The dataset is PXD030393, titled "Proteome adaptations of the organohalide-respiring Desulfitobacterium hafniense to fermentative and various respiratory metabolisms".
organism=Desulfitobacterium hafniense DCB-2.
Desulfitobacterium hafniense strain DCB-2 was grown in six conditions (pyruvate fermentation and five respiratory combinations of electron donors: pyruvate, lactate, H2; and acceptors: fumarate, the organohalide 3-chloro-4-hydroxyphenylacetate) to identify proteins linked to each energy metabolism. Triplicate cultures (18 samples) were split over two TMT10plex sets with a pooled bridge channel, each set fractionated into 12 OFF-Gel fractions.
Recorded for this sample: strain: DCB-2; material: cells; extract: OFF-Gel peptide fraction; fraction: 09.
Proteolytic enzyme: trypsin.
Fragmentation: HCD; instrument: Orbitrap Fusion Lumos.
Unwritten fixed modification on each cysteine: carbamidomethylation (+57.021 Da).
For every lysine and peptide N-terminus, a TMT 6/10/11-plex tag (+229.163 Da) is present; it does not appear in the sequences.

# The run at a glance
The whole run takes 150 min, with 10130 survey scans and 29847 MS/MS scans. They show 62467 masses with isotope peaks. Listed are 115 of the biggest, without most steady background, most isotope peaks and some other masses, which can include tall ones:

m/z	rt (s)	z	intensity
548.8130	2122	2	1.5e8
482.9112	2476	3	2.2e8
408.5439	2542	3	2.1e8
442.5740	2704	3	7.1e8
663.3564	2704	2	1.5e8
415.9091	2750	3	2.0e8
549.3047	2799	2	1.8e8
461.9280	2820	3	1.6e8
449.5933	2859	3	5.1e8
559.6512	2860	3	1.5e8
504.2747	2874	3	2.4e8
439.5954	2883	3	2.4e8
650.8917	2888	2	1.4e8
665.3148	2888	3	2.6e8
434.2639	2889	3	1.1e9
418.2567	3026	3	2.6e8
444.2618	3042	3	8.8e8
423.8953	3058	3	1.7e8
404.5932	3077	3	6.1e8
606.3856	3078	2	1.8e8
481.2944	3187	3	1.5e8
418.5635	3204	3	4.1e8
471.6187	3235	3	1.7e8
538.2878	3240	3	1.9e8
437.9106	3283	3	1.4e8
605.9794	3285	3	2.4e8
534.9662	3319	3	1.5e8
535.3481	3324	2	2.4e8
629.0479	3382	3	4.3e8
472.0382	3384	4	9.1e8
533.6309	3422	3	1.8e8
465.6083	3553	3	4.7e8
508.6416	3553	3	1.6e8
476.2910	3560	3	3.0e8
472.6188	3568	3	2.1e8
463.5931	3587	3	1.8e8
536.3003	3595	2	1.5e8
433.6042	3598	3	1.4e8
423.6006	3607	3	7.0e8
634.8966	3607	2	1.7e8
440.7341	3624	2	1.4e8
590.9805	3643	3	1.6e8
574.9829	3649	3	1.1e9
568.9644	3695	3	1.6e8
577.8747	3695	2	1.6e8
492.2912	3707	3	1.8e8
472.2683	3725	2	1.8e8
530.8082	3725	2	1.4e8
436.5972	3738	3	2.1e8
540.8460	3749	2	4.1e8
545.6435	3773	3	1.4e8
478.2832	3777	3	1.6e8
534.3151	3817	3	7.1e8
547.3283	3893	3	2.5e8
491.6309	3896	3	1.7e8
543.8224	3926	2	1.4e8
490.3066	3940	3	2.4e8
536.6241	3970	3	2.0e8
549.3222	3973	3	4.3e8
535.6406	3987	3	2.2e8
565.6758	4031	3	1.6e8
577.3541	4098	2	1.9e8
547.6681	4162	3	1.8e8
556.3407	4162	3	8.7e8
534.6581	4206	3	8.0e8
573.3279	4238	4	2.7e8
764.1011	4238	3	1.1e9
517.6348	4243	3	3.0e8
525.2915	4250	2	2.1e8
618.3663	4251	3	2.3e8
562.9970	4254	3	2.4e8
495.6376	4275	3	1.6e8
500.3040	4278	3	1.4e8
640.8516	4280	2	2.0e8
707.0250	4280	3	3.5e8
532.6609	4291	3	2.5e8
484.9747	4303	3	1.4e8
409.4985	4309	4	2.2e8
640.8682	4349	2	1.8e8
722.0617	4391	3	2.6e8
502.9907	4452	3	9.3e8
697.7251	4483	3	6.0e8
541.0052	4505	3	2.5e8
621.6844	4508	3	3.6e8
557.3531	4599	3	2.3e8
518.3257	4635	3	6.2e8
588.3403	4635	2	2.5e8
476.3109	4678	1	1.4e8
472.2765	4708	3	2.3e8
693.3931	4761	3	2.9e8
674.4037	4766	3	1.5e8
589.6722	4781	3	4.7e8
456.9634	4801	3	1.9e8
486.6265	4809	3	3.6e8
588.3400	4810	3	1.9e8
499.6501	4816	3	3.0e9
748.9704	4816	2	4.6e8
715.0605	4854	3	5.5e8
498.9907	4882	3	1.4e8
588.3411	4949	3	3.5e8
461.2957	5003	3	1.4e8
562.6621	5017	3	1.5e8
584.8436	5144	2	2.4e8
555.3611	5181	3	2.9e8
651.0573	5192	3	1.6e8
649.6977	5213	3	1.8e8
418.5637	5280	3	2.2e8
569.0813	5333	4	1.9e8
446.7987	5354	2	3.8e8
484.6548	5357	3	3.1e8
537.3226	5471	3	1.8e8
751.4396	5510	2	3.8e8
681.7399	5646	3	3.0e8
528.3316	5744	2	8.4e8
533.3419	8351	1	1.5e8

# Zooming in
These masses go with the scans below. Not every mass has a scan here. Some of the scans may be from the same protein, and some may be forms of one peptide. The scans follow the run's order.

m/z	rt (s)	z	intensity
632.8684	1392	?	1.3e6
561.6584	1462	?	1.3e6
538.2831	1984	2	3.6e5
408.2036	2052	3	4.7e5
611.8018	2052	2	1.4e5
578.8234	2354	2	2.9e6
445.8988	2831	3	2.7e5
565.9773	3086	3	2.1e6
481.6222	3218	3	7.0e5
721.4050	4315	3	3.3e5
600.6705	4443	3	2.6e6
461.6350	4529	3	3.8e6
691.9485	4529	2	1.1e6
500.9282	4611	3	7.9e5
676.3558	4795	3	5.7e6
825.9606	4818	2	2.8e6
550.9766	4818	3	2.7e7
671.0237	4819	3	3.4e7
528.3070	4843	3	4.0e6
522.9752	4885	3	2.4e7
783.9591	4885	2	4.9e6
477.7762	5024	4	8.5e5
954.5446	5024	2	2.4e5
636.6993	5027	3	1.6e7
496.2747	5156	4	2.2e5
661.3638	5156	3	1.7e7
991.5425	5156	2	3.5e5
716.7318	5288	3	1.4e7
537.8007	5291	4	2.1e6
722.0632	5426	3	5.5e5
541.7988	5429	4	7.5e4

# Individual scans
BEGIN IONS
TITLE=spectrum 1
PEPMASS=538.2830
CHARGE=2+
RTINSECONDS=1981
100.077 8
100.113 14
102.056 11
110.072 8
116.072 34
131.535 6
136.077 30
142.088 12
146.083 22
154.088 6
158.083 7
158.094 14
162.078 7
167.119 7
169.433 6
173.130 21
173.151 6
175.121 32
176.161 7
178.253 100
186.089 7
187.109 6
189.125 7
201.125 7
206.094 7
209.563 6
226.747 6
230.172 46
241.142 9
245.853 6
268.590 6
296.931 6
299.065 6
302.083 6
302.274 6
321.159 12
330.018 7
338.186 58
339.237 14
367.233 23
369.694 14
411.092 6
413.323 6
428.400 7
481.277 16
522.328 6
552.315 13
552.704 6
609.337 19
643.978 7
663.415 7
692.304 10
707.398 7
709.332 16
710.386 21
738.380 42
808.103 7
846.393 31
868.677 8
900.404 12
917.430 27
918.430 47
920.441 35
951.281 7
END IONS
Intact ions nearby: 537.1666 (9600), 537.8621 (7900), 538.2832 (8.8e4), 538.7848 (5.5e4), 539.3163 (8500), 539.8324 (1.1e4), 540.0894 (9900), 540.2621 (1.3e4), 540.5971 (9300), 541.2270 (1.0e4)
Best match: HNAGEYR
Match confidence: 98%
Assignments:
338.186,y2
230.172,cleaved tag
738.380,b5
175.121,y1
136.077,imm(Y)
367.233,b1
710.386,a5
609.337,b4
481.277,b2
709.332,y6
339.237,a1
158.094,y1-NH3
369.694,b5++
552.315,b3
321.159,y2-NH3
102.056,imm(E)
692.304,y6-NH3
110.072,imm(H)

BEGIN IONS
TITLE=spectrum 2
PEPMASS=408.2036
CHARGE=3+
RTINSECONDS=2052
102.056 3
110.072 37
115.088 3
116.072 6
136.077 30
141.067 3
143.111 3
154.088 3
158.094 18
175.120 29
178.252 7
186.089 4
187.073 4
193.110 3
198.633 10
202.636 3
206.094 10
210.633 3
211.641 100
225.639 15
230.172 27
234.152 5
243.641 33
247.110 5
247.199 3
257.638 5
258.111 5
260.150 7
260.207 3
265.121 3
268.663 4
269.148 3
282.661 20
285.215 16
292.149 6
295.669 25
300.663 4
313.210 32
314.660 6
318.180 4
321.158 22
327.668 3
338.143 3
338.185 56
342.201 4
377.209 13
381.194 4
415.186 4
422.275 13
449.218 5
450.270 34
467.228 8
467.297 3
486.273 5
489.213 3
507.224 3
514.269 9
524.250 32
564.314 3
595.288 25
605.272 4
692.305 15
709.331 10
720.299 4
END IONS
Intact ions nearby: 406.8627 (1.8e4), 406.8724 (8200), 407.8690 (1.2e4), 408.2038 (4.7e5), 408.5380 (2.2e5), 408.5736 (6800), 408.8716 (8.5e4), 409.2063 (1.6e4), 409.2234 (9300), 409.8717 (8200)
Compared with scan 1, this peptide measures about 147.04 Da heavier. Recurring here: scan 1's y1, y2 and y6. Moved by the same mass: scan 1's b1 to 514.269 (b2 here).
Best match: M(+15.99)HNAGEYR
Match confidence: 98%
Assignments:
338.185,y2
110.072,imm(H)
450.270,b2-CH4SO
524.250,y4
136.077,imm(Y)
175.120,y1
230.172,cleaved tag
595.288,y5
321.158,y2-NH3
158.094,y1-NH3
692.305,y6-NH3
377.209,b1
709.331,y6
514.269,b2
467.228,y3
314.660,b3++
257.638,b2++
449.218,y3-H2O
258.111,int(AGE)
486.273,a2
187.073,int(GE)
415.186,y7-NH3++
186.089,int(NA)
102.056,imm(E)
564.314,b3-CH4SO
507.224,y4-NH3

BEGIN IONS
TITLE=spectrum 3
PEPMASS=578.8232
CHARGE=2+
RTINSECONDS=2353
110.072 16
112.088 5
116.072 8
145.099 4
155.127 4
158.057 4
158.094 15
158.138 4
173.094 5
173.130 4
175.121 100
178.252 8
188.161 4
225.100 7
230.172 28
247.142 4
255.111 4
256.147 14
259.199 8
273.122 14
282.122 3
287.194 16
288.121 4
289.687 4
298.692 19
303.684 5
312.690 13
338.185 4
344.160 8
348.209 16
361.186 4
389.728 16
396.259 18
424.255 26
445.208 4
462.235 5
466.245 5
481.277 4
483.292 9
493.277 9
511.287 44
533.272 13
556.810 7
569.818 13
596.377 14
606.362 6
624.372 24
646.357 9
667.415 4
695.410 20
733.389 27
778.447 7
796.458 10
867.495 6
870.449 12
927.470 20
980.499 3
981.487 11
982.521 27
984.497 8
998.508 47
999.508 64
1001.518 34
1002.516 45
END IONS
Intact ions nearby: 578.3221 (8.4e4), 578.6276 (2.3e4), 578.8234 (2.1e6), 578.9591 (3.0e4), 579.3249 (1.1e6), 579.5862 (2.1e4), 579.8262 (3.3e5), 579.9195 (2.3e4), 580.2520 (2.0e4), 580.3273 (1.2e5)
Best match: GHSIATADR
Match confidence: 99%
Assignments:
175.121,y1
511.287,b3
230.172,cleaved tag
733.389,y7
982.521,b8
424.255,b2
624.372,b4
695.410,b5
396.259,a2
348.209,b5++
110.072,imm(H)
287.194,b1
389.728,b6-H2O++
158.094,y1-NH3
273.122,y2-NH3
596.377,a4
569.818,precursor-H2O++
533.272,y5
312.690,b4++
870.449,y8
796.458,b6
646.357,y6
483.292,a3
493.277,b3-H2O
344.160,y3-NH3
259.199,a1
225.100,int(HS)
778.447,b6-H2O
867.495,b7
606.362,b4-H2O
462.235,y4
303.684,b4-H2O++
112.088,imm(R-NH3)
173.094,int(AT)
361.186,y3
145.099,int(AT-CO)
288.121,int(TAD)
445.208,y4-NH3
667.415,a5
338.185,int(HSI)

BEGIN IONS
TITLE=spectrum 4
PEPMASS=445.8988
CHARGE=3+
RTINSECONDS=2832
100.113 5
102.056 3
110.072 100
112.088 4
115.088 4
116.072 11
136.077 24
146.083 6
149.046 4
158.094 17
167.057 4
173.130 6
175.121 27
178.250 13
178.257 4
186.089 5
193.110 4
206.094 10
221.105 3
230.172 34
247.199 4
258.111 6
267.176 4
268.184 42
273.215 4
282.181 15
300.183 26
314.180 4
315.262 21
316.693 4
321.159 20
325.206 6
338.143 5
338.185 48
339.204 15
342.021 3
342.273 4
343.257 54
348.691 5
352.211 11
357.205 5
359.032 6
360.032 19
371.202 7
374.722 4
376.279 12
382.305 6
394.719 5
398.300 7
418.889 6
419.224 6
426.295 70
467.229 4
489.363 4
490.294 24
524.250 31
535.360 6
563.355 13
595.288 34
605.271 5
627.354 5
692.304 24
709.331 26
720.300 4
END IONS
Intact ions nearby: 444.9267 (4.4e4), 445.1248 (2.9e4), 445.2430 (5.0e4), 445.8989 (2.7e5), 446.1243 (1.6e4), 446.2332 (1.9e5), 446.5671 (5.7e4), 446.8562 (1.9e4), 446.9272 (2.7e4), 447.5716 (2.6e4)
Against scan 2, this peptide measures about 113.09 Da heavier. Shared peaks include that scan's y1, y2, y3, y4, y5 and y6. Moved by the same mass, divided by the ion's charge: scan 2's b1 to 490.294 (b2 here), b2 to 627.354 (b3 here), b2++ to 314.180 (b3++ here), b3++ to 371.202 (b4++ here).
Best match: LM(+15.99)HNAGEYR
Match confidence: 99%
Assignments:
110.072,imm(H)
426.295,b2-CH4SO
343.257,b1
338.185,y2
230.172,cleaved tag
595.288,y5
524.250,y4
175.121,y1
709.331,y6
490.294,b2
136.077,imm(Y)
692.304,y6-NH3
315.262,a1
321.159,y2-NH3
158.094,y1-NH3
563.355,b3-CH4SO
371.202,b4++
258.111,int(AGE)
186.089,int(NA)
627.354,b3
112.088,imm(R-NH3)
314.180,b3++
467.229,y3
102.056,imm(E)

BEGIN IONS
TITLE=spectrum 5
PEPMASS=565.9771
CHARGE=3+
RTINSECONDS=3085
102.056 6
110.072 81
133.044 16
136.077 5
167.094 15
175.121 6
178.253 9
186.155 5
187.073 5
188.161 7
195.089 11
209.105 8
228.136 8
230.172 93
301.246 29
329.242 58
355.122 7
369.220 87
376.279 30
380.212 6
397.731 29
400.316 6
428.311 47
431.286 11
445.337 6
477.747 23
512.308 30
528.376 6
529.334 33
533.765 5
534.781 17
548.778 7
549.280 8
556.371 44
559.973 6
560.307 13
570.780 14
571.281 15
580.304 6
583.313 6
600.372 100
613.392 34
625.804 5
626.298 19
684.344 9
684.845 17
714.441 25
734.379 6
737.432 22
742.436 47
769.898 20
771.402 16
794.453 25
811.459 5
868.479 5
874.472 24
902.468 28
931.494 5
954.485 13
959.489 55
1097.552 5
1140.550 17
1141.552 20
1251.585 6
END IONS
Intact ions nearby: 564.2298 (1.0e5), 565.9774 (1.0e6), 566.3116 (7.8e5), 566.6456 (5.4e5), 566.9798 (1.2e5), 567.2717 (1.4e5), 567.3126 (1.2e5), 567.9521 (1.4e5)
Best match: VVQGECGHAH(+15.99)K
Match confidence: 90%
Assignments:
600.372,y3
230.172,cleaved tag
369.220,y4++
110.072,imm(H)
329.242,b1
959.489,b7
428.311,b2
742.436,b5
556.371,b3
613.392,b4
529.334,y2
512.308,y2-NH3
376.279,y1
301.246,a1
397.731,y5++
902.468,b6
714.441,a5
794.453,y5
874.472,a6
477.747,y6++
737.432,y4
1141.552,y8 isotope
626.298,y9-NH3++
1140.550,y8
133.044,imm(C(cam))
571.281,y8++ isotope
167.094,int(GH-CO)
570.780,y8++
560.307,precursor-H2O+++ isotope
954.485,y6
195.089,int(GH)
684.344,y10++
228.136,int(VQ)
209.105,int(HA)
549.280,b8++ isotope
548.778,b8++
355.122,int(CGH)
559.973,precursor-H2O+++
102.056,imm(E)
400.316,a2
528.376,a3
1251.585,y9-NH3
931.494,a7
625.804,y9-H2O++
187.073,int(GE)

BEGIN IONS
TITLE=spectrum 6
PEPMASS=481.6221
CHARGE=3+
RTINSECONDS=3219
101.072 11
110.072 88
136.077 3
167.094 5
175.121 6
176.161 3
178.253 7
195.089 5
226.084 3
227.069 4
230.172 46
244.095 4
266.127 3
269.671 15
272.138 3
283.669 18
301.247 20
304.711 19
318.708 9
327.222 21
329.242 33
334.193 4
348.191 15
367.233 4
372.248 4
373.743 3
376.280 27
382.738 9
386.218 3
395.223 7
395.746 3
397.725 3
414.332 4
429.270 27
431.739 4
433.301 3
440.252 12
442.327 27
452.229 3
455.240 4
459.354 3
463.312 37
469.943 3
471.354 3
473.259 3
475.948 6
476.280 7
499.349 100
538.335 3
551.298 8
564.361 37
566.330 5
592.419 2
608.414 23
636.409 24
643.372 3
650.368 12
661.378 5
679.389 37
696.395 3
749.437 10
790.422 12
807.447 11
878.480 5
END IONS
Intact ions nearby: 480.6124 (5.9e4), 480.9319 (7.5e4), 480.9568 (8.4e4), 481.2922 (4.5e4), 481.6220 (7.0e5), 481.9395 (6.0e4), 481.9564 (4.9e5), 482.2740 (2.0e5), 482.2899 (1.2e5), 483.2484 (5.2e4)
Best match: VIGHQDTSK
Match confidence: 99%
Assignments:
499.349,b3
110.072,imm(H)
230.172,cleaved tag
564.361,y3
463.312,y2
679.389,y4
329.242,b1
442.327,b2
376.280,y1
636.409,b4
608.414,a4
301.247,a1
790.422,y5-NH3
440.252,b6++
101.072,imm(Q)
807.447,y5
382.738,b5++
318.708,b4++
476.280,precursor-NH3+++ isotope
395.223,y5-H2O++
475.948,precursor-NH3+++
167.094,int(GH-CO)
661.378,y4-H2O
195.089,int(GH)
414.332,a2
431.739,b6-NH3++
244.095,int(QD)
266.127,int(HQ)
471.354,a3

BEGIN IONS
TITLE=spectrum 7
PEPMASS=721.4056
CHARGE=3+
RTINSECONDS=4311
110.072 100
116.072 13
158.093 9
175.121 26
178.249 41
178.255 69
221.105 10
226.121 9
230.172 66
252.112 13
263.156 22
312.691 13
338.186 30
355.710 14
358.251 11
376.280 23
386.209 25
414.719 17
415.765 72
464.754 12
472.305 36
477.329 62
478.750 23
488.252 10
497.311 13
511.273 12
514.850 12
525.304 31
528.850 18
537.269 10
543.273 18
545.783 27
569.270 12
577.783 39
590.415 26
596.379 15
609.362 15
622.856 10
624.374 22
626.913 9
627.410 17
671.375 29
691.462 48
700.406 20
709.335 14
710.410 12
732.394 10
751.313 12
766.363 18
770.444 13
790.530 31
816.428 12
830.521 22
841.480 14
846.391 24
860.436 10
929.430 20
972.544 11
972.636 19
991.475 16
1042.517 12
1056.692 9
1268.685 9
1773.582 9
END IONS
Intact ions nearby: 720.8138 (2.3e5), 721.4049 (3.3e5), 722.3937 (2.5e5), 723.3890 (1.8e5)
Against scan 4, the neutral mass is about 826.52 Da heavier. Recurring here: that scan's y1, y2 and y6.
Best match: KGADILLM(+15.99)HNAGEYR
Match confidence: 99%
Assignments:
110.072,imm(H)
415.765,b4++
230.172,cleaved tag
472.305,b5++
338.186,y2
175.121,y1
846.391,y7
830.521,b4
929.430,y8-CH4SO
528.850,b6++
709.335,y6
511.273,int(LLM(+15.99)H)
1042.517,y9-CH4SO
358.251,b3++
1056.692,b6
158.093,y1-NH3
1268.685,y11-CH4SO

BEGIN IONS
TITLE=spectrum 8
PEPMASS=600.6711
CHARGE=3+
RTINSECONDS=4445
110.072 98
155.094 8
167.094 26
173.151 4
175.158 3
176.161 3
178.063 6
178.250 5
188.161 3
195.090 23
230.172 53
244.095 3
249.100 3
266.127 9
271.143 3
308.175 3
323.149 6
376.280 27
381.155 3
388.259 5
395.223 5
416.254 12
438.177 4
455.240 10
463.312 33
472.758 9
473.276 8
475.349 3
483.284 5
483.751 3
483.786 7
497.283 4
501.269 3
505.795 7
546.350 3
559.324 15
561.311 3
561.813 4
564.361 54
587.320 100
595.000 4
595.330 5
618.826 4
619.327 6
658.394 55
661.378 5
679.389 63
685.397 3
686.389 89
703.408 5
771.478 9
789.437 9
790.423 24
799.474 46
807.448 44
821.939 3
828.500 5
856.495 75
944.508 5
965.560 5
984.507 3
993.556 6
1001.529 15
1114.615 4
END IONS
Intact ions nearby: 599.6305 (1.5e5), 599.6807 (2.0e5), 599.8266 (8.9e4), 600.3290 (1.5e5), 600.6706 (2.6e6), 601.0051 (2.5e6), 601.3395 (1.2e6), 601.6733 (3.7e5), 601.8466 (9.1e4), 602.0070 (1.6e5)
Against scan 6, the neutral mass is about 357.15 Da heavier. The peaks in common include scan 6's y1, y2, y3, y4 and y5. Moved by the same mass, divided by the ion's charge: scan 6's b1 to 686.389 (b4 here), b2 to 799.474 (b5 here), b3 to 856.495 (b6 here), b4 to 993.556 (b7 here), b4++ to 497.283 (b7++ here).
Best match: WGNVIGHQDTSK
Match confidence: 99%
Assignments:
587.320,b3
110.072,imm(H)
686.389,b4
856.495,b6
679.389,y4
658.394,a4
564.361,y3
230.172,cleaved tag
799.474,b5
807.448,y5
463.312,y2
376.280,y1
167.094,int(GH-CO)
790.423,y5-NH3
195.090,int(GH)
559.324,a3
1001.529,y7
416.254,b1
266.127,int(HQ)
472.758,y6++
771.478,a5
789.437,y5-H2O
473.276,b2
993.556,b7
323.149,int(GHQ)
619.327,b9++ isotope
395.223,y5-H2O++
595.330,precursor-NH3+++ isotope
965.560,a7
944.508,y6
661.378,y4-H2O
828.500,a6
388.259,a1
438.177,int(GHQD)
1114.615,y8
497.283,b7++
595.000,precursor-NH3+++
561.813,b8++ isotope
618.826,b9++
271.143,int(GNV)
561.311,b8++
244.095,int(QD)
546.350,y3-H2O
984.507,y7-NH3
501.269,y7++
308.175,int(IGH)
381.155,int(HQD)

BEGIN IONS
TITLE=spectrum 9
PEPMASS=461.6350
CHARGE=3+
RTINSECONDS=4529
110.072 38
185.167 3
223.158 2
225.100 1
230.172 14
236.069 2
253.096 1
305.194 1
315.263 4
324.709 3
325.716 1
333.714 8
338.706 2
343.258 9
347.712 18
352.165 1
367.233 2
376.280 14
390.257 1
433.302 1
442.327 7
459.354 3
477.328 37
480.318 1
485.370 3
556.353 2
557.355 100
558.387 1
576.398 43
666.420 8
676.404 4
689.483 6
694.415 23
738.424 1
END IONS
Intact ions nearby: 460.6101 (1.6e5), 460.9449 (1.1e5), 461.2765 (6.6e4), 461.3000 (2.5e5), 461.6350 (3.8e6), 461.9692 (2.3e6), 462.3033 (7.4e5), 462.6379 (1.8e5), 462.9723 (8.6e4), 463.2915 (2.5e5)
Best match: IVDHIVTK
Match confidence: 99%
Assignments:
557.355,b3
576.398,y3
110.072,imm(H)
477.328,y2
694.415,b4
347.712,b4++
230.172,cleaved tag
376.280,y1
343.258,b1
666.420,a4
442.327,b2
689.483,y4
315.263,a1
676.404,b4-H2O
338.706,b4-H2O++
558.387,y3-H2O
225.100,int(DH-CO)
352.165,int(VDH)
253.096,int(DH)

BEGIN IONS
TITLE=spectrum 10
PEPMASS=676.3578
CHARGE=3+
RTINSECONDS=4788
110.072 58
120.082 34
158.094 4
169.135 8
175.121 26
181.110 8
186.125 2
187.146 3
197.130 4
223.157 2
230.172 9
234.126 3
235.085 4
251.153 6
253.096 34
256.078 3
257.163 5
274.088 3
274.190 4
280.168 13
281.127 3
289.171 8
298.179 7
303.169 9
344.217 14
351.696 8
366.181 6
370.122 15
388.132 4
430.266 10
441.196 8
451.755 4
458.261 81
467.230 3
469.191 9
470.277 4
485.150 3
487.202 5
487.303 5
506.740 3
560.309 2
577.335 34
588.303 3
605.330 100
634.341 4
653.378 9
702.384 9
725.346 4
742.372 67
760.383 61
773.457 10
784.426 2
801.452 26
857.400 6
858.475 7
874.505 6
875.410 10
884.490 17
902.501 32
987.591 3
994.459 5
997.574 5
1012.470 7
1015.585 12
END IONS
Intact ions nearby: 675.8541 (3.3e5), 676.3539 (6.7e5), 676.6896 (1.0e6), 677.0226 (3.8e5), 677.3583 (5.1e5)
Best match: NNFPVTLHDP(+15.99)CNVVR
Match confidence: 90%
Assignments:
605.330,b3
458.261,b2
760.383,y6
110.072,imm(H)
120.082,imm(F)
253.096,int(HD)
577.335,a3
902.501,b6
801.452,b5
175.121,y1
884.490,b6-H2O
344.217,b1
280.168,int(PVT-H2O)
1015.585,b7
430.266,a2
875.410,y7
773.457,a5
230.172,cleaved tag
702.384,b4
169.135,int(PV-CO)
1012.470,y8
298.179,int(PVT)
366.181,int(LHD)
251.153,int(LH)
857.400,y7-H2O
874.505,a6
487.303,y4
997.574,b7-H2O
257.163,y2-NH3
994.459,y8-H2O
487.202,int(P(+15.99)CNV)
388.132,int(P(+15.99)CN)
470.277,y4-NH3
634.341,b9++
274.190,y2
197.130,int(PV)
158.094,y1-NH3
506.740,y8++
987.591,a7
467.230,int(TLHD)
588.303,b3-NH3
274.088,int(P(+15.99)C)
223.157,int(LH-CO)
784.426,b5-NH3

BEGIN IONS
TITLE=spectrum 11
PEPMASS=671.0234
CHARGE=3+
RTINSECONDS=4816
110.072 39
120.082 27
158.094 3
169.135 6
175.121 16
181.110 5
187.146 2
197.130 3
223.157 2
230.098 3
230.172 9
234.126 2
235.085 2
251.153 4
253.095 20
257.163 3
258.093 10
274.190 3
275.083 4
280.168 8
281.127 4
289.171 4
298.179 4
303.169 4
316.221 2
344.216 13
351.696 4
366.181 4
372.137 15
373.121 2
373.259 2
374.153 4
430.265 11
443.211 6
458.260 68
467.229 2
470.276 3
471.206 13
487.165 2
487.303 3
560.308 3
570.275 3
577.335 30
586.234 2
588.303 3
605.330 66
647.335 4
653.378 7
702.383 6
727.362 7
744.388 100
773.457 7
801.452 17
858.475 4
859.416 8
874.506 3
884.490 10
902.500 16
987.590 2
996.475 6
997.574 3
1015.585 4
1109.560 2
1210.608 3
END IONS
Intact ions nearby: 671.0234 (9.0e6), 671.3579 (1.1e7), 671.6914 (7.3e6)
Compared with scan 10, the neutral mass is about 16.00 Da lighter. Recurring here: scan 10's b3, b4, b5, b6, b7, y1, y2 and y4. Moved by the same mass: that scan's y6 to 744.388, y7 to 859.416, y8 to 996.475.
Best match: NNFPVTLHDPCNVVR
Match confidence: 99%
Assignments:
744.388,y6
458.260,b2
605.330,b3
110.072,imm(H)
577.335,a3
120.082,imm(F)
253.095,int(HD)
801.452,b5
902.500,b6
175.121,y1
372.137,int(PCN)
344.216,b1
471.206,int(PCNV)
430.265,a2
258.093,int(PC)
884.490,b6-H2O
230.172,cleaved tag
280.168,int(PVT-H2O)
859.416,y7
773.457,a5
727.362,y6-NH3
702.383,b4
169.135,int(PV-CO)
996.475,y8
275.083,int(CN)
298.179,int(PVT)
251.153,int(LH)
1015.585,b7
647.335,y5
366.181,int(LHD)
374.153,int(CNV)
257.163,y2-NH3
487.303,y4
197.130,int(PV)
230.098,int(PC-CO)
874.506,a6
274.190,y2
570.275,int(PCNVV)
470.276,y4-NH3
158.094,y1-NH3
1210.608,y10
588.303,b3-NH3
997.574,b7-H2O
373.121,int(DPC)
987.590,a7
316.221,a1
373.259,y3
1109.560,y9
223.157,int(LH-CO)
487.165,int(DPCN)
467.229,int(TLHD)

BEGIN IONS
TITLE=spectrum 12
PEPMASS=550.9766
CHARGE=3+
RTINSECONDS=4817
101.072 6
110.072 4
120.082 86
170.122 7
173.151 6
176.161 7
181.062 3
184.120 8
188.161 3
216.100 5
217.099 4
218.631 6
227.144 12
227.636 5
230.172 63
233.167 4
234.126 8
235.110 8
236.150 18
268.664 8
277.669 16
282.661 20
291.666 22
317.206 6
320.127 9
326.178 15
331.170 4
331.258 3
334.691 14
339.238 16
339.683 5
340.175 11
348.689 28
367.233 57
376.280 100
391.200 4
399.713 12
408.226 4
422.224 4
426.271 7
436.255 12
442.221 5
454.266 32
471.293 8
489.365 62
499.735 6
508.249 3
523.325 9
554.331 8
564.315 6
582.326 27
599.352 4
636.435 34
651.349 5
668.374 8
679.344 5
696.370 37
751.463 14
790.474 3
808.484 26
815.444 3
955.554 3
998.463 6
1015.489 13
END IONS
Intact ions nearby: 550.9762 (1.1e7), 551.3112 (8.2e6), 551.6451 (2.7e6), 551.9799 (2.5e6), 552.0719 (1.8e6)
Best match: HSQNFGDFLK
Match confidence: 99%
Assignments:
376.280,y1
120.082,imm(F)
230.172,cleaved tag
489.365,y2
367.233,b1
696.370,b4
636.435,y3
454.266,b2
348.689,b4++
582.326,b3
808.484,y5
291.666,b3++
282.661,b3-H2O++
339.238,a1
751.463,y4
1015.489,b7
436.255,b2-H2O
340.175,b4-NH3++
320.127,int(FGD)
184.120,b1++
554.331,a3
668.374,a4
426.271,a2
499.735,b7-NH3++
564.315,b3-H2O
101.072,imm(Q)
218.631,b2-H2O++
998.463,b7-NH3
227.636,b2++
442.221,b6-NH3++
679.344,b4-NH3
339.683,b4-H2O++
216.100,int(SQ)
110.072,imm(H)
422.224,b5++
508.249,b7++
955.554,y6
790.474,y5-H2O

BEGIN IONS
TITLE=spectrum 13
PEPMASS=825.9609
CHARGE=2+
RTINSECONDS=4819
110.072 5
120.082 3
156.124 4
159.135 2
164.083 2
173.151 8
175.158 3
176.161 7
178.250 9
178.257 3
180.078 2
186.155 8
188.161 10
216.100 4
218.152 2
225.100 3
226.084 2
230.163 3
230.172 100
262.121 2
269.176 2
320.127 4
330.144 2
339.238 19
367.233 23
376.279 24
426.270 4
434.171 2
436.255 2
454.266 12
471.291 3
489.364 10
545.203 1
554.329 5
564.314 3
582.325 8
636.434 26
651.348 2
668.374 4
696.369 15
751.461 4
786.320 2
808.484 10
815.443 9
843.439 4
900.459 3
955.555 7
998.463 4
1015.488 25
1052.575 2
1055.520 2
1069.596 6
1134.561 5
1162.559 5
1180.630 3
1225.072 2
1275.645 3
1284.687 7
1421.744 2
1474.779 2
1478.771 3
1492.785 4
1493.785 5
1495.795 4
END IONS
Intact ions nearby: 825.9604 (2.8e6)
The same neutral mass as scan 12, in a different charge state and at about the same time. Shared peaks include scan 12's b4, b7, y1, y2, y3, y4, y5 and y6.
Best match: HSQNFGDFLK
Match confidence: 99%
Assignments:
230.172,cleaved tag
636.434,y3
1015.488,b7
376.279,y1
367.233,b1
339.238,a1
696.369,b4
454.266,b2
489.364,y2
808.484,y5
815.443,a5
582.325,b3
1284.687,y9
955.555,y6
1069.596,y7
110.072,imm(H)
1162.559,b8
1134.561,a8
554.329,a3
751.461,y4
426.270,a2
216.100,int(SQ)
843.439,b5
998.463,b7-NH3
320.127,int(FGD)
668.374,a4
120.082,imm(F)
1180.630,y8-NH3
1275.645,b9
900.459,b6
564.314,b3-H2O
330.144,int(SQN)
1052.575,y7-NH3
262.121,int(NF)
436.255,b2-H2O
434.171,int(NFGD)

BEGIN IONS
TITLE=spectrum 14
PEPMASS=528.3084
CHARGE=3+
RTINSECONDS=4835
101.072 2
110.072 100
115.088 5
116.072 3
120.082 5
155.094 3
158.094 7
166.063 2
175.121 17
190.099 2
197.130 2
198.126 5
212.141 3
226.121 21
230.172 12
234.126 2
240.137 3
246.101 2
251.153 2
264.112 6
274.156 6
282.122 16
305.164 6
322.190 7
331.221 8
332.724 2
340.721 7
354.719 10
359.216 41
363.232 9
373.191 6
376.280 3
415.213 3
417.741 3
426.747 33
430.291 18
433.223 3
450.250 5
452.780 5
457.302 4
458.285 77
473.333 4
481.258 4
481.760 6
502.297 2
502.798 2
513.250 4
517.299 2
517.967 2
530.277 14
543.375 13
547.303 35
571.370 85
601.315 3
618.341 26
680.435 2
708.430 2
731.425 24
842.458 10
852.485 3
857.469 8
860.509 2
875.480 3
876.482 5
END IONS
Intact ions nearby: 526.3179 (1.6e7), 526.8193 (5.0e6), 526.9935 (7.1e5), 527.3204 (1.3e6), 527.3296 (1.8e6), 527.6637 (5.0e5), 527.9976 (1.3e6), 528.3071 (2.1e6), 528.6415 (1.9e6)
Best match: not identified

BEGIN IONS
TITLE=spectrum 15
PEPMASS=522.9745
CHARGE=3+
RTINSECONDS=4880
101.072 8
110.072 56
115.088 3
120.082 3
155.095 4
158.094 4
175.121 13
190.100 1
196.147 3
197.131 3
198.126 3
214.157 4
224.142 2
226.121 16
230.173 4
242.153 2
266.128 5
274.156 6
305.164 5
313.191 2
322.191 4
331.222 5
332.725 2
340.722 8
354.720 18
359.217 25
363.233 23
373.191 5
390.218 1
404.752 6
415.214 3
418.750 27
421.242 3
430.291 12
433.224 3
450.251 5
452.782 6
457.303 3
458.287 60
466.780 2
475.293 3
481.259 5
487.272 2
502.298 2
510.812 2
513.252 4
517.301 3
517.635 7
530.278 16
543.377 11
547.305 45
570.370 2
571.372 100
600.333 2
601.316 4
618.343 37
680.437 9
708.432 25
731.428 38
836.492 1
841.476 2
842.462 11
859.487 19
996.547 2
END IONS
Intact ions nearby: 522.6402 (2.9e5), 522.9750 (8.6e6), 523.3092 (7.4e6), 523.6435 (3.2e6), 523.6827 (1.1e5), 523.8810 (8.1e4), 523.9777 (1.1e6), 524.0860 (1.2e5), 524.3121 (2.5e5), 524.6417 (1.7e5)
Best match: EVLHQLAPQFR
Match confidence: 99%
Assignments:
571.372,b3
458.287,b2
110.072,imm(H)
547.305,y4
731.428,y6
618.343,y5
418.750,b5++
708.432,b4
359.217,b1
859.487,y7
354.720,b4++
530.278,y4-NH3
226.121,int(PQ)
175.121,y1
430.291,a2
842.462,y7-NH3
543.377,a3
680.437,a4
101.072,imm(Q)
274.156,y4++
266.128,int(HQ)
373.191,int(PQF)
305.164,y2-NH3
331.222,a1
450.251,y3
322.191,y2
230.173,cleaved tag
601.316,y5-NH3
158.094,y1-NH3
214.157,int(QL-CO)
475.293,b6++
198.126,int(PQ-CO)
517.301,precursor-NH3+++
433.224,y3-NH3
120.082,imm(F)
996.547,y8
502.298,b7-NH3++
510.812,b7++
242.153,int(QL)
466.780,b6-NH3++
313.191,int(QLA)
836.492,b5

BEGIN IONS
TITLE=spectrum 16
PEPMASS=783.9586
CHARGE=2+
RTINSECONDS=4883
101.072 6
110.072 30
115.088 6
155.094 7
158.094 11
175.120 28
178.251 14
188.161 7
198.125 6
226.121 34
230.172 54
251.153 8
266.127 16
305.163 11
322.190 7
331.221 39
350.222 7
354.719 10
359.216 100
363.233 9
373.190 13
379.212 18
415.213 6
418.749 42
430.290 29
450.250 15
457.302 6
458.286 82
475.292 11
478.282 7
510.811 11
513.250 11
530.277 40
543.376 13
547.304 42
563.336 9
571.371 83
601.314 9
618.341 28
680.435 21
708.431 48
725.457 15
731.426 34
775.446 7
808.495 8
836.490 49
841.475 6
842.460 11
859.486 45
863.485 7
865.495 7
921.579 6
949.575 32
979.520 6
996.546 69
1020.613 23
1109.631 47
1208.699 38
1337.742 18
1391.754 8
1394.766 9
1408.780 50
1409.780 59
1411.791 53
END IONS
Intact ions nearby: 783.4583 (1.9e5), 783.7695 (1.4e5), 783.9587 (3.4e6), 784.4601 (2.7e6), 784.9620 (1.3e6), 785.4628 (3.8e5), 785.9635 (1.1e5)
The same neutral mass as scan 15, at another charge and at about the same time. The peaks in common include scan 15's y1, y2, y3, y4, y5, y6, y7 and y8.
Best match: EVLHQLAPQFR
Match confidence: 99%
Assignments:
359.216,b1
571.371,b3
458.286,b2
996.546,y8
230.172,cleaved tag
836.490,b5
708.431,b4
1109.631,y9
859.486,y7
418.749,b5++
547.304,y4
530.277,y4-NH3
331.221,a1
1208.699,y10
731.426,y6
226.121,int(PQ)
949.575,b6
110.072,imm(H)
430.290,a2
175.120,y1
618.341,y5
1020.613,b7
680.435,a4
379.212,int(LHQ)
266.127,int(HQ)
450.250,y3
543.376,a3
373.190,int(PQF)
510.811,b7++
842.460,y7-NH3
158.094,y1-NH3
305.163,y2-NH3
475.292,b6++
601.314,y5-NH3
251.153,int(LH)
808.495,a5
322.190,y2
775.446,precursor-NH3++
478.282,int(VLHQ)
350.222,int(VLH)
921.579,a6
979.520,y8-NH3
101.072,imm(Q)
198.125,int(PQ-CO)

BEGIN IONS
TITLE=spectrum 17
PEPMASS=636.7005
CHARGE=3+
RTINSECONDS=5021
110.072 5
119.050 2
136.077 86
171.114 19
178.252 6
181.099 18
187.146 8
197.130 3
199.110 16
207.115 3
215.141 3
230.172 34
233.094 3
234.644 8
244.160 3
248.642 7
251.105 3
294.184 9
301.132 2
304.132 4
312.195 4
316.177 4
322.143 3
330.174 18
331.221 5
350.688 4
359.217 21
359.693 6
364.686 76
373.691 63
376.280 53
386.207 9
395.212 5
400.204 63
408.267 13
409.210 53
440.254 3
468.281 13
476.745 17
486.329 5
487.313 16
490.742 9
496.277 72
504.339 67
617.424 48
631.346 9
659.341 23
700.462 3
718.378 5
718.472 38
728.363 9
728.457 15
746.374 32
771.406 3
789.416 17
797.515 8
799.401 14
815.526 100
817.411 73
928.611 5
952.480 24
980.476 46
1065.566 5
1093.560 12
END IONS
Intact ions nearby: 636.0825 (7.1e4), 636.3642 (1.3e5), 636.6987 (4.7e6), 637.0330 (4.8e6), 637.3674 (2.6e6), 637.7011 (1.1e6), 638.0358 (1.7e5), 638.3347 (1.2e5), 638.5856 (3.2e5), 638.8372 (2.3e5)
Best match: EHYSAYLPTLQK
Match confidence: 99%
Assignments:
815.526,y5
136.077,imm(Y)
364.686,b4-H2O++
817.411,b5
496.277,b2
504.339,y2
400.204,b5-H2O++
373.691,b4++
409.210,b5++
376.280,y1
617.424,y3
980.476,b6
718.472,y4
230.172,cleaved tag
746.374,b4
952.480,a6
659.341,b3
359.217,b1
171.114,int(PT-CO)
181.099,int(PT-H2O)
330.174,b3++
789.416,a5
199.110,int(PT)
487.313,y2-NH3
799.401,b5-H2O
468.281,a2
408.267,y5++
1093.560,b7
728.363,b4-H2O
490.742,b6++
294.184,int(LPT-H2O)
631.346,a3
797.515,y5-H2O
187.146,int(TL-CO)
248.642,b2++
110.072,imm(H)
1065.566,a7
486.329,y2-H2O
718.378,a4
928.611,y6
331.221,a1
312.195,int(LPT)
304.132,int(YSA-H2O)
233.094,int(YS-H2O)
700.462,y4-H2O
322.143,int(YSA)
197.130,int(TL-H2O)
215.141,int(TL)
251.105,int(YS)
244.160,y2-NH3++
440.254,int(PTLQ)
301.132,int(HY)

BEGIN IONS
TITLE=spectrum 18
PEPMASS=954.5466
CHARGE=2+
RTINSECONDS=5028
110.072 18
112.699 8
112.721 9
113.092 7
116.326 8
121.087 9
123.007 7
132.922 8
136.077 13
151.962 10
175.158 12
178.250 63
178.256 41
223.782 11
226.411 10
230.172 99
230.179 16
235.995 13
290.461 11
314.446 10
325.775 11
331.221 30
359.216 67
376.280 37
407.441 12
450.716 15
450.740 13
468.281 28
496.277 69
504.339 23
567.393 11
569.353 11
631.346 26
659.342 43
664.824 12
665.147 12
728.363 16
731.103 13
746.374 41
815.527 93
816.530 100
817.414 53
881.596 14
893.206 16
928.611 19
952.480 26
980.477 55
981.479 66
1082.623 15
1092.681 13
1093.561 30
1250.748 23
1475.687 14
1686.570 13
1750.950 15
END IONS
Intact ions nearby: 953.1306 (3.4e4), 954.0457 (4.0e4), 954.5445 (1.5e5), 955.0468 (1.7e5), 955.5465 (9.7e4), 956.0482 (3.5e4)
The same neutral mass as scan 17, at another charge and at about the same time. The peaks in common include that scan's b4, b5, b6, b7, y1, y2, y5 and y6.
Best match: EHYSAYLPTLQK
Match confidence: 99%
Assignments:
230.172,cleaved tag
815.527,y5
496.277,b2
359.216,b1
981.479,b6 isotope
980.477,b6
817.414,b5
659.342,b3
746.374,b4
376.280,y1
331.221,a1
1093.561,b7
468.281,a2
952.480,a6
631.346,a3
504.339,y2
928.611,y6
110.072,imm(H)
728.363,b4-H2O
136.077,imm(Y)

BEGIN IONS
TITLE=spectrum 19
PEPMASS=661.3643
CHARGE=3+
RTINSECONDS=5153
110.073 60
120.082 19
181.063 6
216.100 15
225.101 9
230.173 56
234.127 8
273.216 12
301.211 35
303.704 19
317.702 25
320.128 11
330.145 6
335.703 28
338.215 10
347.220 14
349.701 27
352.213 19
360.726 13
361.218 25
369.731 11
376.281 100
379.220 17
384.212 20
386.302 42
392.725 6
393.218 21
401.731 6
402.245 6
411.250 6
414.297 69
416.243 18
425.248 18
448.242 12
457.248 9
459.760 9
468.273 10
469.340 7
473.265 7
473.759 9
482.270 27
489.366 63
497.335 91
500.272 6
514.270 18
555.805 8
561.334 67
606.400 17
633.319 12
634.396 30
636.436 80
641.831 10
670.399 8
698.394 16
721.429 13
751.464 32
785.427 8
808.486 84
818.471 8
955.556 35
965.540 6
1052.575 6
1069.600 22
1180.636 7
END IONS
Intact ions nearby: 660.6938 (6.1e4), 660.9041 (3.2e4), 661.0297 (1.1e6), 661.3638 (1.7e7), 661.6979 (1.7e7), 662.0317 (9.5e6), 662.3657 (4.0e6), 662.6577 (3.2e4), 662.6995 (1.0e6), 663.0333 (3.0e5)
Relative to scan 12, the neutral mass is about 331.16 Da heavier. The peaks in common include that scan's y1, y2, y3, y4, y5 and y6. Moved by the same mass, divided by the ion's charge: scan 12's b1 to 698.394 (b4 here), b1++ to 349.701 (b4++ here), b2 to 785.427 (b5 here), b2++ to 393.218 (b5++ here), b3++ to 457.248 (b6++ here).
Best match: AIM(+15.99)HSQNFGDFLK
Match confidence: 99%
Assignments:
376.281,y1
497.335,b3-CH4SO
808.486,y5
636.436,y3
414.297,b2
561.334,b3
489.366,y2
110.073,imm(H)
230.173,cleaved tag
386.302,a2
955.556,y6
301.211,b1
751.464,y4
634.396,b4-CH4SO
349.701,b4++
1069.600,y7
393.218,b5++
384.212,b5-H2O++
120.082,imm(F)
514.270,b7++
698.394,b4
216.100,int(SQ)
721.429,b5-CH4SO
273.216,a1
448.242,b6-H2O++
320.128,int(FGD)
457.248,b6++
225.101,int(HS)
670.399,a4
785.427,b5
1180.636,y8-NH3
330.145,int(SQN)
1052.575,y7-NH3

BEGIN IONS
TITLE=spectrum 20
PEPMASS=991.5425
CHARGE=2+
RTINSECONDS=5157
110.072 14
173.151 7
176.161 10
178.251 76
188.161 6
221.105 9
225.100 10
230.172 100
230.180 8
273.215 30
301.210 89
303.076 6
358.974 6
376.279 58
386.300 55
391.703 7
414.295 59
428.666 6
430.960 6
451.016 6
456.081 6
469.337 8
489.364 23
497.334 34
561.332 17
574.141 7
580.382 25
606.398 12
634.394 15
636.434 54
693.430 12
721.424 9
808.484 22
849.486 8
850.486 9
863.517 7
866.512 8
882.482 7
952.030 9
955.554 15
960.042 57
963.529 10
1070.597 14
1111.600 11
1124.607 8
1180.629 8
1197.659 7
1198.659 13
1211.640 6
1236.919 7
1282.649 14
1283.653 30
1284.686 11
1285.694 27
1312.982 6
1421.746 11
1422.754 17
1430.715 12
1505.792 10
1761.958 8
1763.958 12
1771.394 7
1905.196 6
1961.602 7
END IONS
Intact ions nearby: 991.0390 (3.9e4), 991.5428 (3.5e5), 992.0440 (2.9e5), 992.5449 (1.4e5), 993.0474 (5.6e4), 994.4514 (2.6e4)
The same neutral mass as scan 19, at another charge and at about the same time. The peaks in common include that scan's b1, b2, b3, y1, y2, y3, y5 and y6.
Best match: AIM(+15.99)HSQNFGDFLK
Match confidence: 99%
Assignments:
230.172,cleaved tag
301.210,b1
414.295,b2
376.279,y1
386.300,a2
636.434,y3
497.334,b3-CH4SO
273.215,a1
489.364,y2
808.484,y5
1422.754,y10 isotope
561.332,b3
634.394,b4-CH4SO
955.554,y6
110.072,imm(H)
1282.649,b10-CH4SO
1421.746,y10
1284.686,y9
963.529,b7-CH4SO
721.424,b5-CH4SO
1180.629,y8-NH3
849.486,b6-CH4SO
1197.659,y8

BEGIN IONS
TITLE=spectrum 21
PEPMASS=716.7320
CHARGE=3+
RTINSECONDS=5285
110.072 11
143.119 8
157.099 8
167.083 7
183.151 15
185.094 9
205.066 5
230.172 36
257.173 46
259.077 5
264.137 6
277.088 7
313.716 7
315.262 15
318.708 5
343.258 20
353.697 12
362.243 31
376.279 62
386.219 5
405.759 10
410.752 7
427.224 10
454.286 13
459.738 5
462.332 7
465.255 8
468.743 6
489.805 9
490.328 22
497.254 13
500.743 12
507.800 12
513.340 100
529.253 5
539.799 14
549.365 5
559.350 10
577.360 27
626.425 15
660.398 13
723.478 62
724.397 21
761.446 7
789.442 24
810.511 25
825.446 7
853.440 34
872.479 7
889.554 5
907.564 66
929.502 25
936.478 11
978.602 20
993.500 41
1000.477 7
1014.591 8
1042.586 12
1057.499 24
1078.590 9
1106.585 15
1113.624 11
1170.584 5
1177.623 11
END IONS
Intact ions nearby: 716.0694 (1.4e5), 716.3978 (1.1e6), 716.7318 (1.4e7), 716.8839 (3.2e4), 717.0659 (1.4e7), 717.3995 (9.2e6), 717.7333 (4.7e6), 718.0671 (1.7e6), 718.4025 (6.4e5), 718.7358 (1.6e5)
Best match: IFSM(+15.99)EM(+15.99)GIAPSPIHK
Match confidence: 99%
Assignments:
513.340,y2
907.564,y6
376.279,y1
723.478,y4
257.173,y2++
993.500,b7-CH4SO
230.172,cleaved tag
853.440,b5
362.243,y4++
577.360,b3
810.511,y5
1057.499,b7
789.442,b5-CH4SO
490.328,b2
724.397,b4
978.602,y7
343.258,b1
315.262,a1
1106.585,b8-CH4SO
626.425,y3
454.286,y6++
660.398,b4-CH4SO
110.072,imm(H)
1177.623,b9-CH4SO
936.478,b6-CH4SO
405.759,y5++
559.350,b3-H2O
489.805,y7++
185.094,int(PS)
157.099,int(PS-CO)
313.716,y3++
277.088,int(M(+15.99)E)
462.332,a2
167.083,int(PS-H2O)
1000.477,b6
825.446,a5
205.066,int(M(+15.99)G)
1170.584,b8
549.365,a3
259.077,int(M(+15.99)E-H2O)
889.554,y6-H2O

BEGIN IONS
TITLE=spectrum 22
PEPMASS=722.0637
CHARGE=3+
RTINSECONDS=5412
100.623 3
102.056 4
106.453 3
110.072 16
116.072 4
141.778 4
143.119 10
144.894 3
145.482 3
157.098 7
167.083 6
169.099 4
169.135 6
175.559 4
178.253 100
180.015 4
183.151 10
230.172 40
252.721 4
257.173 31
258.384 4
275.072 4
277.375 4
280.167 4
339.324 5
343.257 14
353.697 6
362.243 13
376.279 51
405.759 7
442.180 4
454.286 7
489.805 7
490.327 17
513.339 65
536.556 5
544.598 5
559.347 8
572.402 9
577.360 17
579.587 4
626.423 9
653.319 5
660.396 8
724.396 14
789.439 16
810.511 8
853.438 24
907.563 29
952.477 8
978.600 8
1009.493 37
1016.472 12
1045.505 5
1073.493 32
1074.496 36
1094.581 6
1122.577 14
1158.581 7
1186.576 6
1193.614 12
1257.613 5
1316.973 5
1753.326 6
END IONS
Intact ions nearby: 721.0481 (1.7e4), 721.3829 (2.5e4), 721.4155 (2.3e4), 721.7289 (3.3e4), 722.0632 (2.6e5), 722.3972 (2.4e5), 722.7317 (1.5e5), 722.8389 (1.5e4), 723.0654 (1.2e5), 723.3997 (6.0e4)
Relative to scan 21, this peptide measures about 16.00 Da heavier. Recurring here: scan 21's y3, y4++, y5, y5++, y6, y6++, y7 and y7++. Shifted by that mass: scan 21's b6 to 1016.472, b7 to 1073.493, b8 to 1186.576.
Best match: IFSM(+15.99)EM(+31.99)GIAPSPIHK
Match confidence: 90%
Assignments:
513.339,y2
376.279,y1
230.172,cleaved tag
1009.493,b7-CH4SO
1074.496,b7 isotope
1073.493,b7
257.173,y2++
907.563,y6
853.438,b5
577.360,b3
490.327,b2
789.439,b5-CH4SO
110.072,imm(H)
1122.577,b8-CH4SO
724.396,b4
343.257,b1
362.243,y4++
1016.472,b6
1193.614,b9-CH4SO
626.423,y3
952.477,b6-CH4SO
978.600,y7
660.396,b4-CH4SO
810.511,y5
559.347,b3-H2O
489.805,y7++
405.759,y5++
454.286,y6++
1158.581,a8
1186.576,b8
1045.505,a7
1257.613,b9
169.099,int(AP)
102.056,imm(E)

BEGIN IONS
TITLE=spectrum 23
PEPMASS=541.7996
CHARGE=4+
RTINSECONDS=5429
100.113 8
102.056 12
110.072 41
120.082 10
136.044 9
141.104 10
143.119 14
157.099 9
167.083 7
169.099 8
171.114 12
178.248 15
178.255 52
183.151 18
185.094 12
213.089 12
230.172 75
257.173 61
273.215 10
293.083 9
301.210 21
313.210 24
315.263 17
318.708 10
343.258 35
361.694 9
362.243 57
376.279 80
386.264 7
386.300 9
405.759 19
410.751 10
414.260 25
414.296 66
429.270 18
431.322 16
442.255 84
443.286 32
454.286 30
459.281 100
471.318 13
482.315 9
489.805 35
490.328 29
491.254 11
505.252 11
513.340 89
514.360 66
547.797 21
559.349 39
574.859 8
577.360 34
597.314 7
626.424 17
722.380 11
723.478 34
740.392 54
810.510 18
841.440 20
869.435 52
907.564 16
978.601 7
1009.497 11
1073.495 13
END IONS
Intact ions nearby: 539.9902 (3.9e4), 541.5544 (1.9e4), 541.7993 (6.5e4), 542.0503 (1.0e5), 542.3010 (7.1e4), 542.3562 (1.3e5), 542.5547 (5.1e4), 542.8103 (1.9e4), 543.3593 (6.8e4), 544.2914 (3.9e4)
Same neutral mass as scan 22, at another charge and at about the same time. A modification may sit on another residue here, which would move the fragments between the two sites. The peaks in common include scan 22's y3, y4++, y5, y5++, y6, y6++, y7 and y7++.
Best match: IFSM(+31.99)EM(+15.99)GIAPSPIHK
Match confidence: 90%
Assignments:
513.340,y2
376.279,y1
230.172,cleaved tag
257.173,y2++
362.243,y4++
740.392,b4
869.435,b5
110.072,imm(H)
559.349,b3-H2O
489.805,y7++
343.258,b1
723.478,y4
577.360,b3
454.286,y6++
490.328,b2
841.440,a5
405.759,y5++
810.510,y5
626.424,y3
315.263,a1
907.564,y6
143.119,int(GI-CO)
1073.495,b7
102.056,imm(E)
185.094,int(PS)
171.114,int(GI)
722.380,b4-H2O
1009.497,b7-CH4SO
120.082,imm(F)
141.104,int(AP-CO)
157.099,int(PS-CO)
293.083,int(M(+31.99)E)
574.859,y9++
169.099,int(AP)
978.601,y7
167.083,int(PS-H2O)

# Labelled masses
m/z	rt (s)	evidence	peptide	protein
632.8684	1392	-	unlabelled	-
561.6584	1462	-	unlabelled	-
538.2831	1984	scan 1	HNAGEYR	4Fe-4S ferredoxin (B8G0P8)
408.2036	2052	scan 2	M(+15.99)HNAGEYR	4Fe-4S ferredoxin (B8G0P8)
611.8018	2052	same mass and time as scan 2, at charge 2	M(+15.99)HNAGEYR	4Fe-4S ferredoxin (B8G0P8)
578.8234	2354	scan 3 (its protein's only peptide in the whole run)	GHSIATADR	Glycosyl transferase family 4 (B8FTK0) (rests on one peptide)
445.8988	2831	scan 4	LM(+15.99)HNAGEYR	4Fe-4S ferredoxin (B8G0P8)
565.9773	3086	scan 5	VVQGECGHAH(+15.99)K	4Fe-4S ferredoxin (B8G0P8)
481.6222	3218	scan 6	VIGHQDTSK	TIGR02677 family protein (B8FRF5)
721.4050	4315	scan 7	KGADILLM(+15.99)HNAGEYR	4Fe-4S ferredoxin (B8G0P8)
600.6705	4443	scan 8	WGNVIGHQDTSK	TIGR02677 family protein (B8FRF5)
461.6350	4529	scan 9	IVDHIVTK	TIGR02677 family protein (B8FRF5)
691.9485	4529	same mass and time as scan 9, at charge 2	IVDHIVTK	TIGR02677 family protein (B8FRF5)
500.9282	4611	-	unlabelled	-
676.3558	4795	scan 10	NNFPVTLHDP(+15.99)CNVVR	4Fe-4S ferredoxin (B8G0P8)
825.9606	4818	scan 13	HSQNFGDFLK	4Fe-4S ferredoxin (B8G0P8)
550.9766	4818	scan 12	HSQNFGDFLK	4Fe-4S ferredoxin (B8G0P8)
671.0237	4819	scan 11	NNFPVTLHDPCNVVR	4Fe-4S ferredoxin (B8G0P8)
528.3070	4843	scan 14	unlabelled	-
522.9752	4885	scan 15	EVLHQLAPQFR	4Fe-4S ferredoxin (B8G0P8)
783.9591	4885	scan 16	EVLHQLAPQFR	4Fe-4S ferredoxin (B8G0P8)
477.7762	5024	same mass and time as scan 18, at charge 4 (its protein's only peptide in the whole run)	EHYSAYLPTLQK	Transcriptional regulator, XRE family (B8FVP4) (rests on one peptide)
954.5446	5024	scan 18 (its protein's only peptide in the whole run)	EHYSAYLPTLQK	Transcriptional regulator, XRE family (B8FVP4) (rests on one peptide)
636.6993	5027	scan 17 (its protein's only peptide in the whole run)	EHYSAYLPTLQK	Transcriptional regulator, XRE family (B8FVP4) (rests on one peptide)
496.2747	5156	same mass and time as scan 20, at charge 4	AIM(+15.99)HSQNFGDFLK	4Fe-4S ferredoxin (B8G0P8)
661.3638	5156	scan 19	AIM(+15.99)HSQNFGDFLK	4Fe-4S ferredoxin (B8G0P8)
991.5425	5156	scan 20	AIM(+15.99)HSQNFGDFLK	4Fe-4S ferredoxin (B8G0P8)
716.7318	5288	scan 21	IFSM(+15.99)EM(+15.99)GIAPSPIHK	4Fe-4S ferredoxin (B8G0P8)
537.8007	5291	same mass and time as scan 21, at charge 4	IFSM(+15.99)EM(+15.99)GIAPSPIHK	4Fe-4S ferredoxin (B8G0P8)
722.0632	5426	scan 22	IFSM(+15.99)EM(+31.99)GIAPSPIHK	4Fe-4S ferredoxin (B8G0P8)
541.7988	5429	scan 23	IFSM(+31.99)EM(+15.99)GIAPSPIHK	4Fe-4S ferredoxin (B8G0P8)

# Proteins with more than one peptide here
- Scans 1, 2, 4, 5, 7, 10, 11, 12, 13, 15, 16, 19, 20, 21, 22 and 23: 10 peptides of 4Fe-4S ferredoxin (Dhaf_0249, B8G0P8). These scans cover residues 204-218, 264-278, 340-350, 391-405, 415-425 and 444-456 of its 537 residues.
- Scans 6, 8 and 9: 3 peptides of TIGR02677 family protein (Dhaf_2033, B8FRF5). These scans cover residues 79-90 and 238-245 of its 499 residues.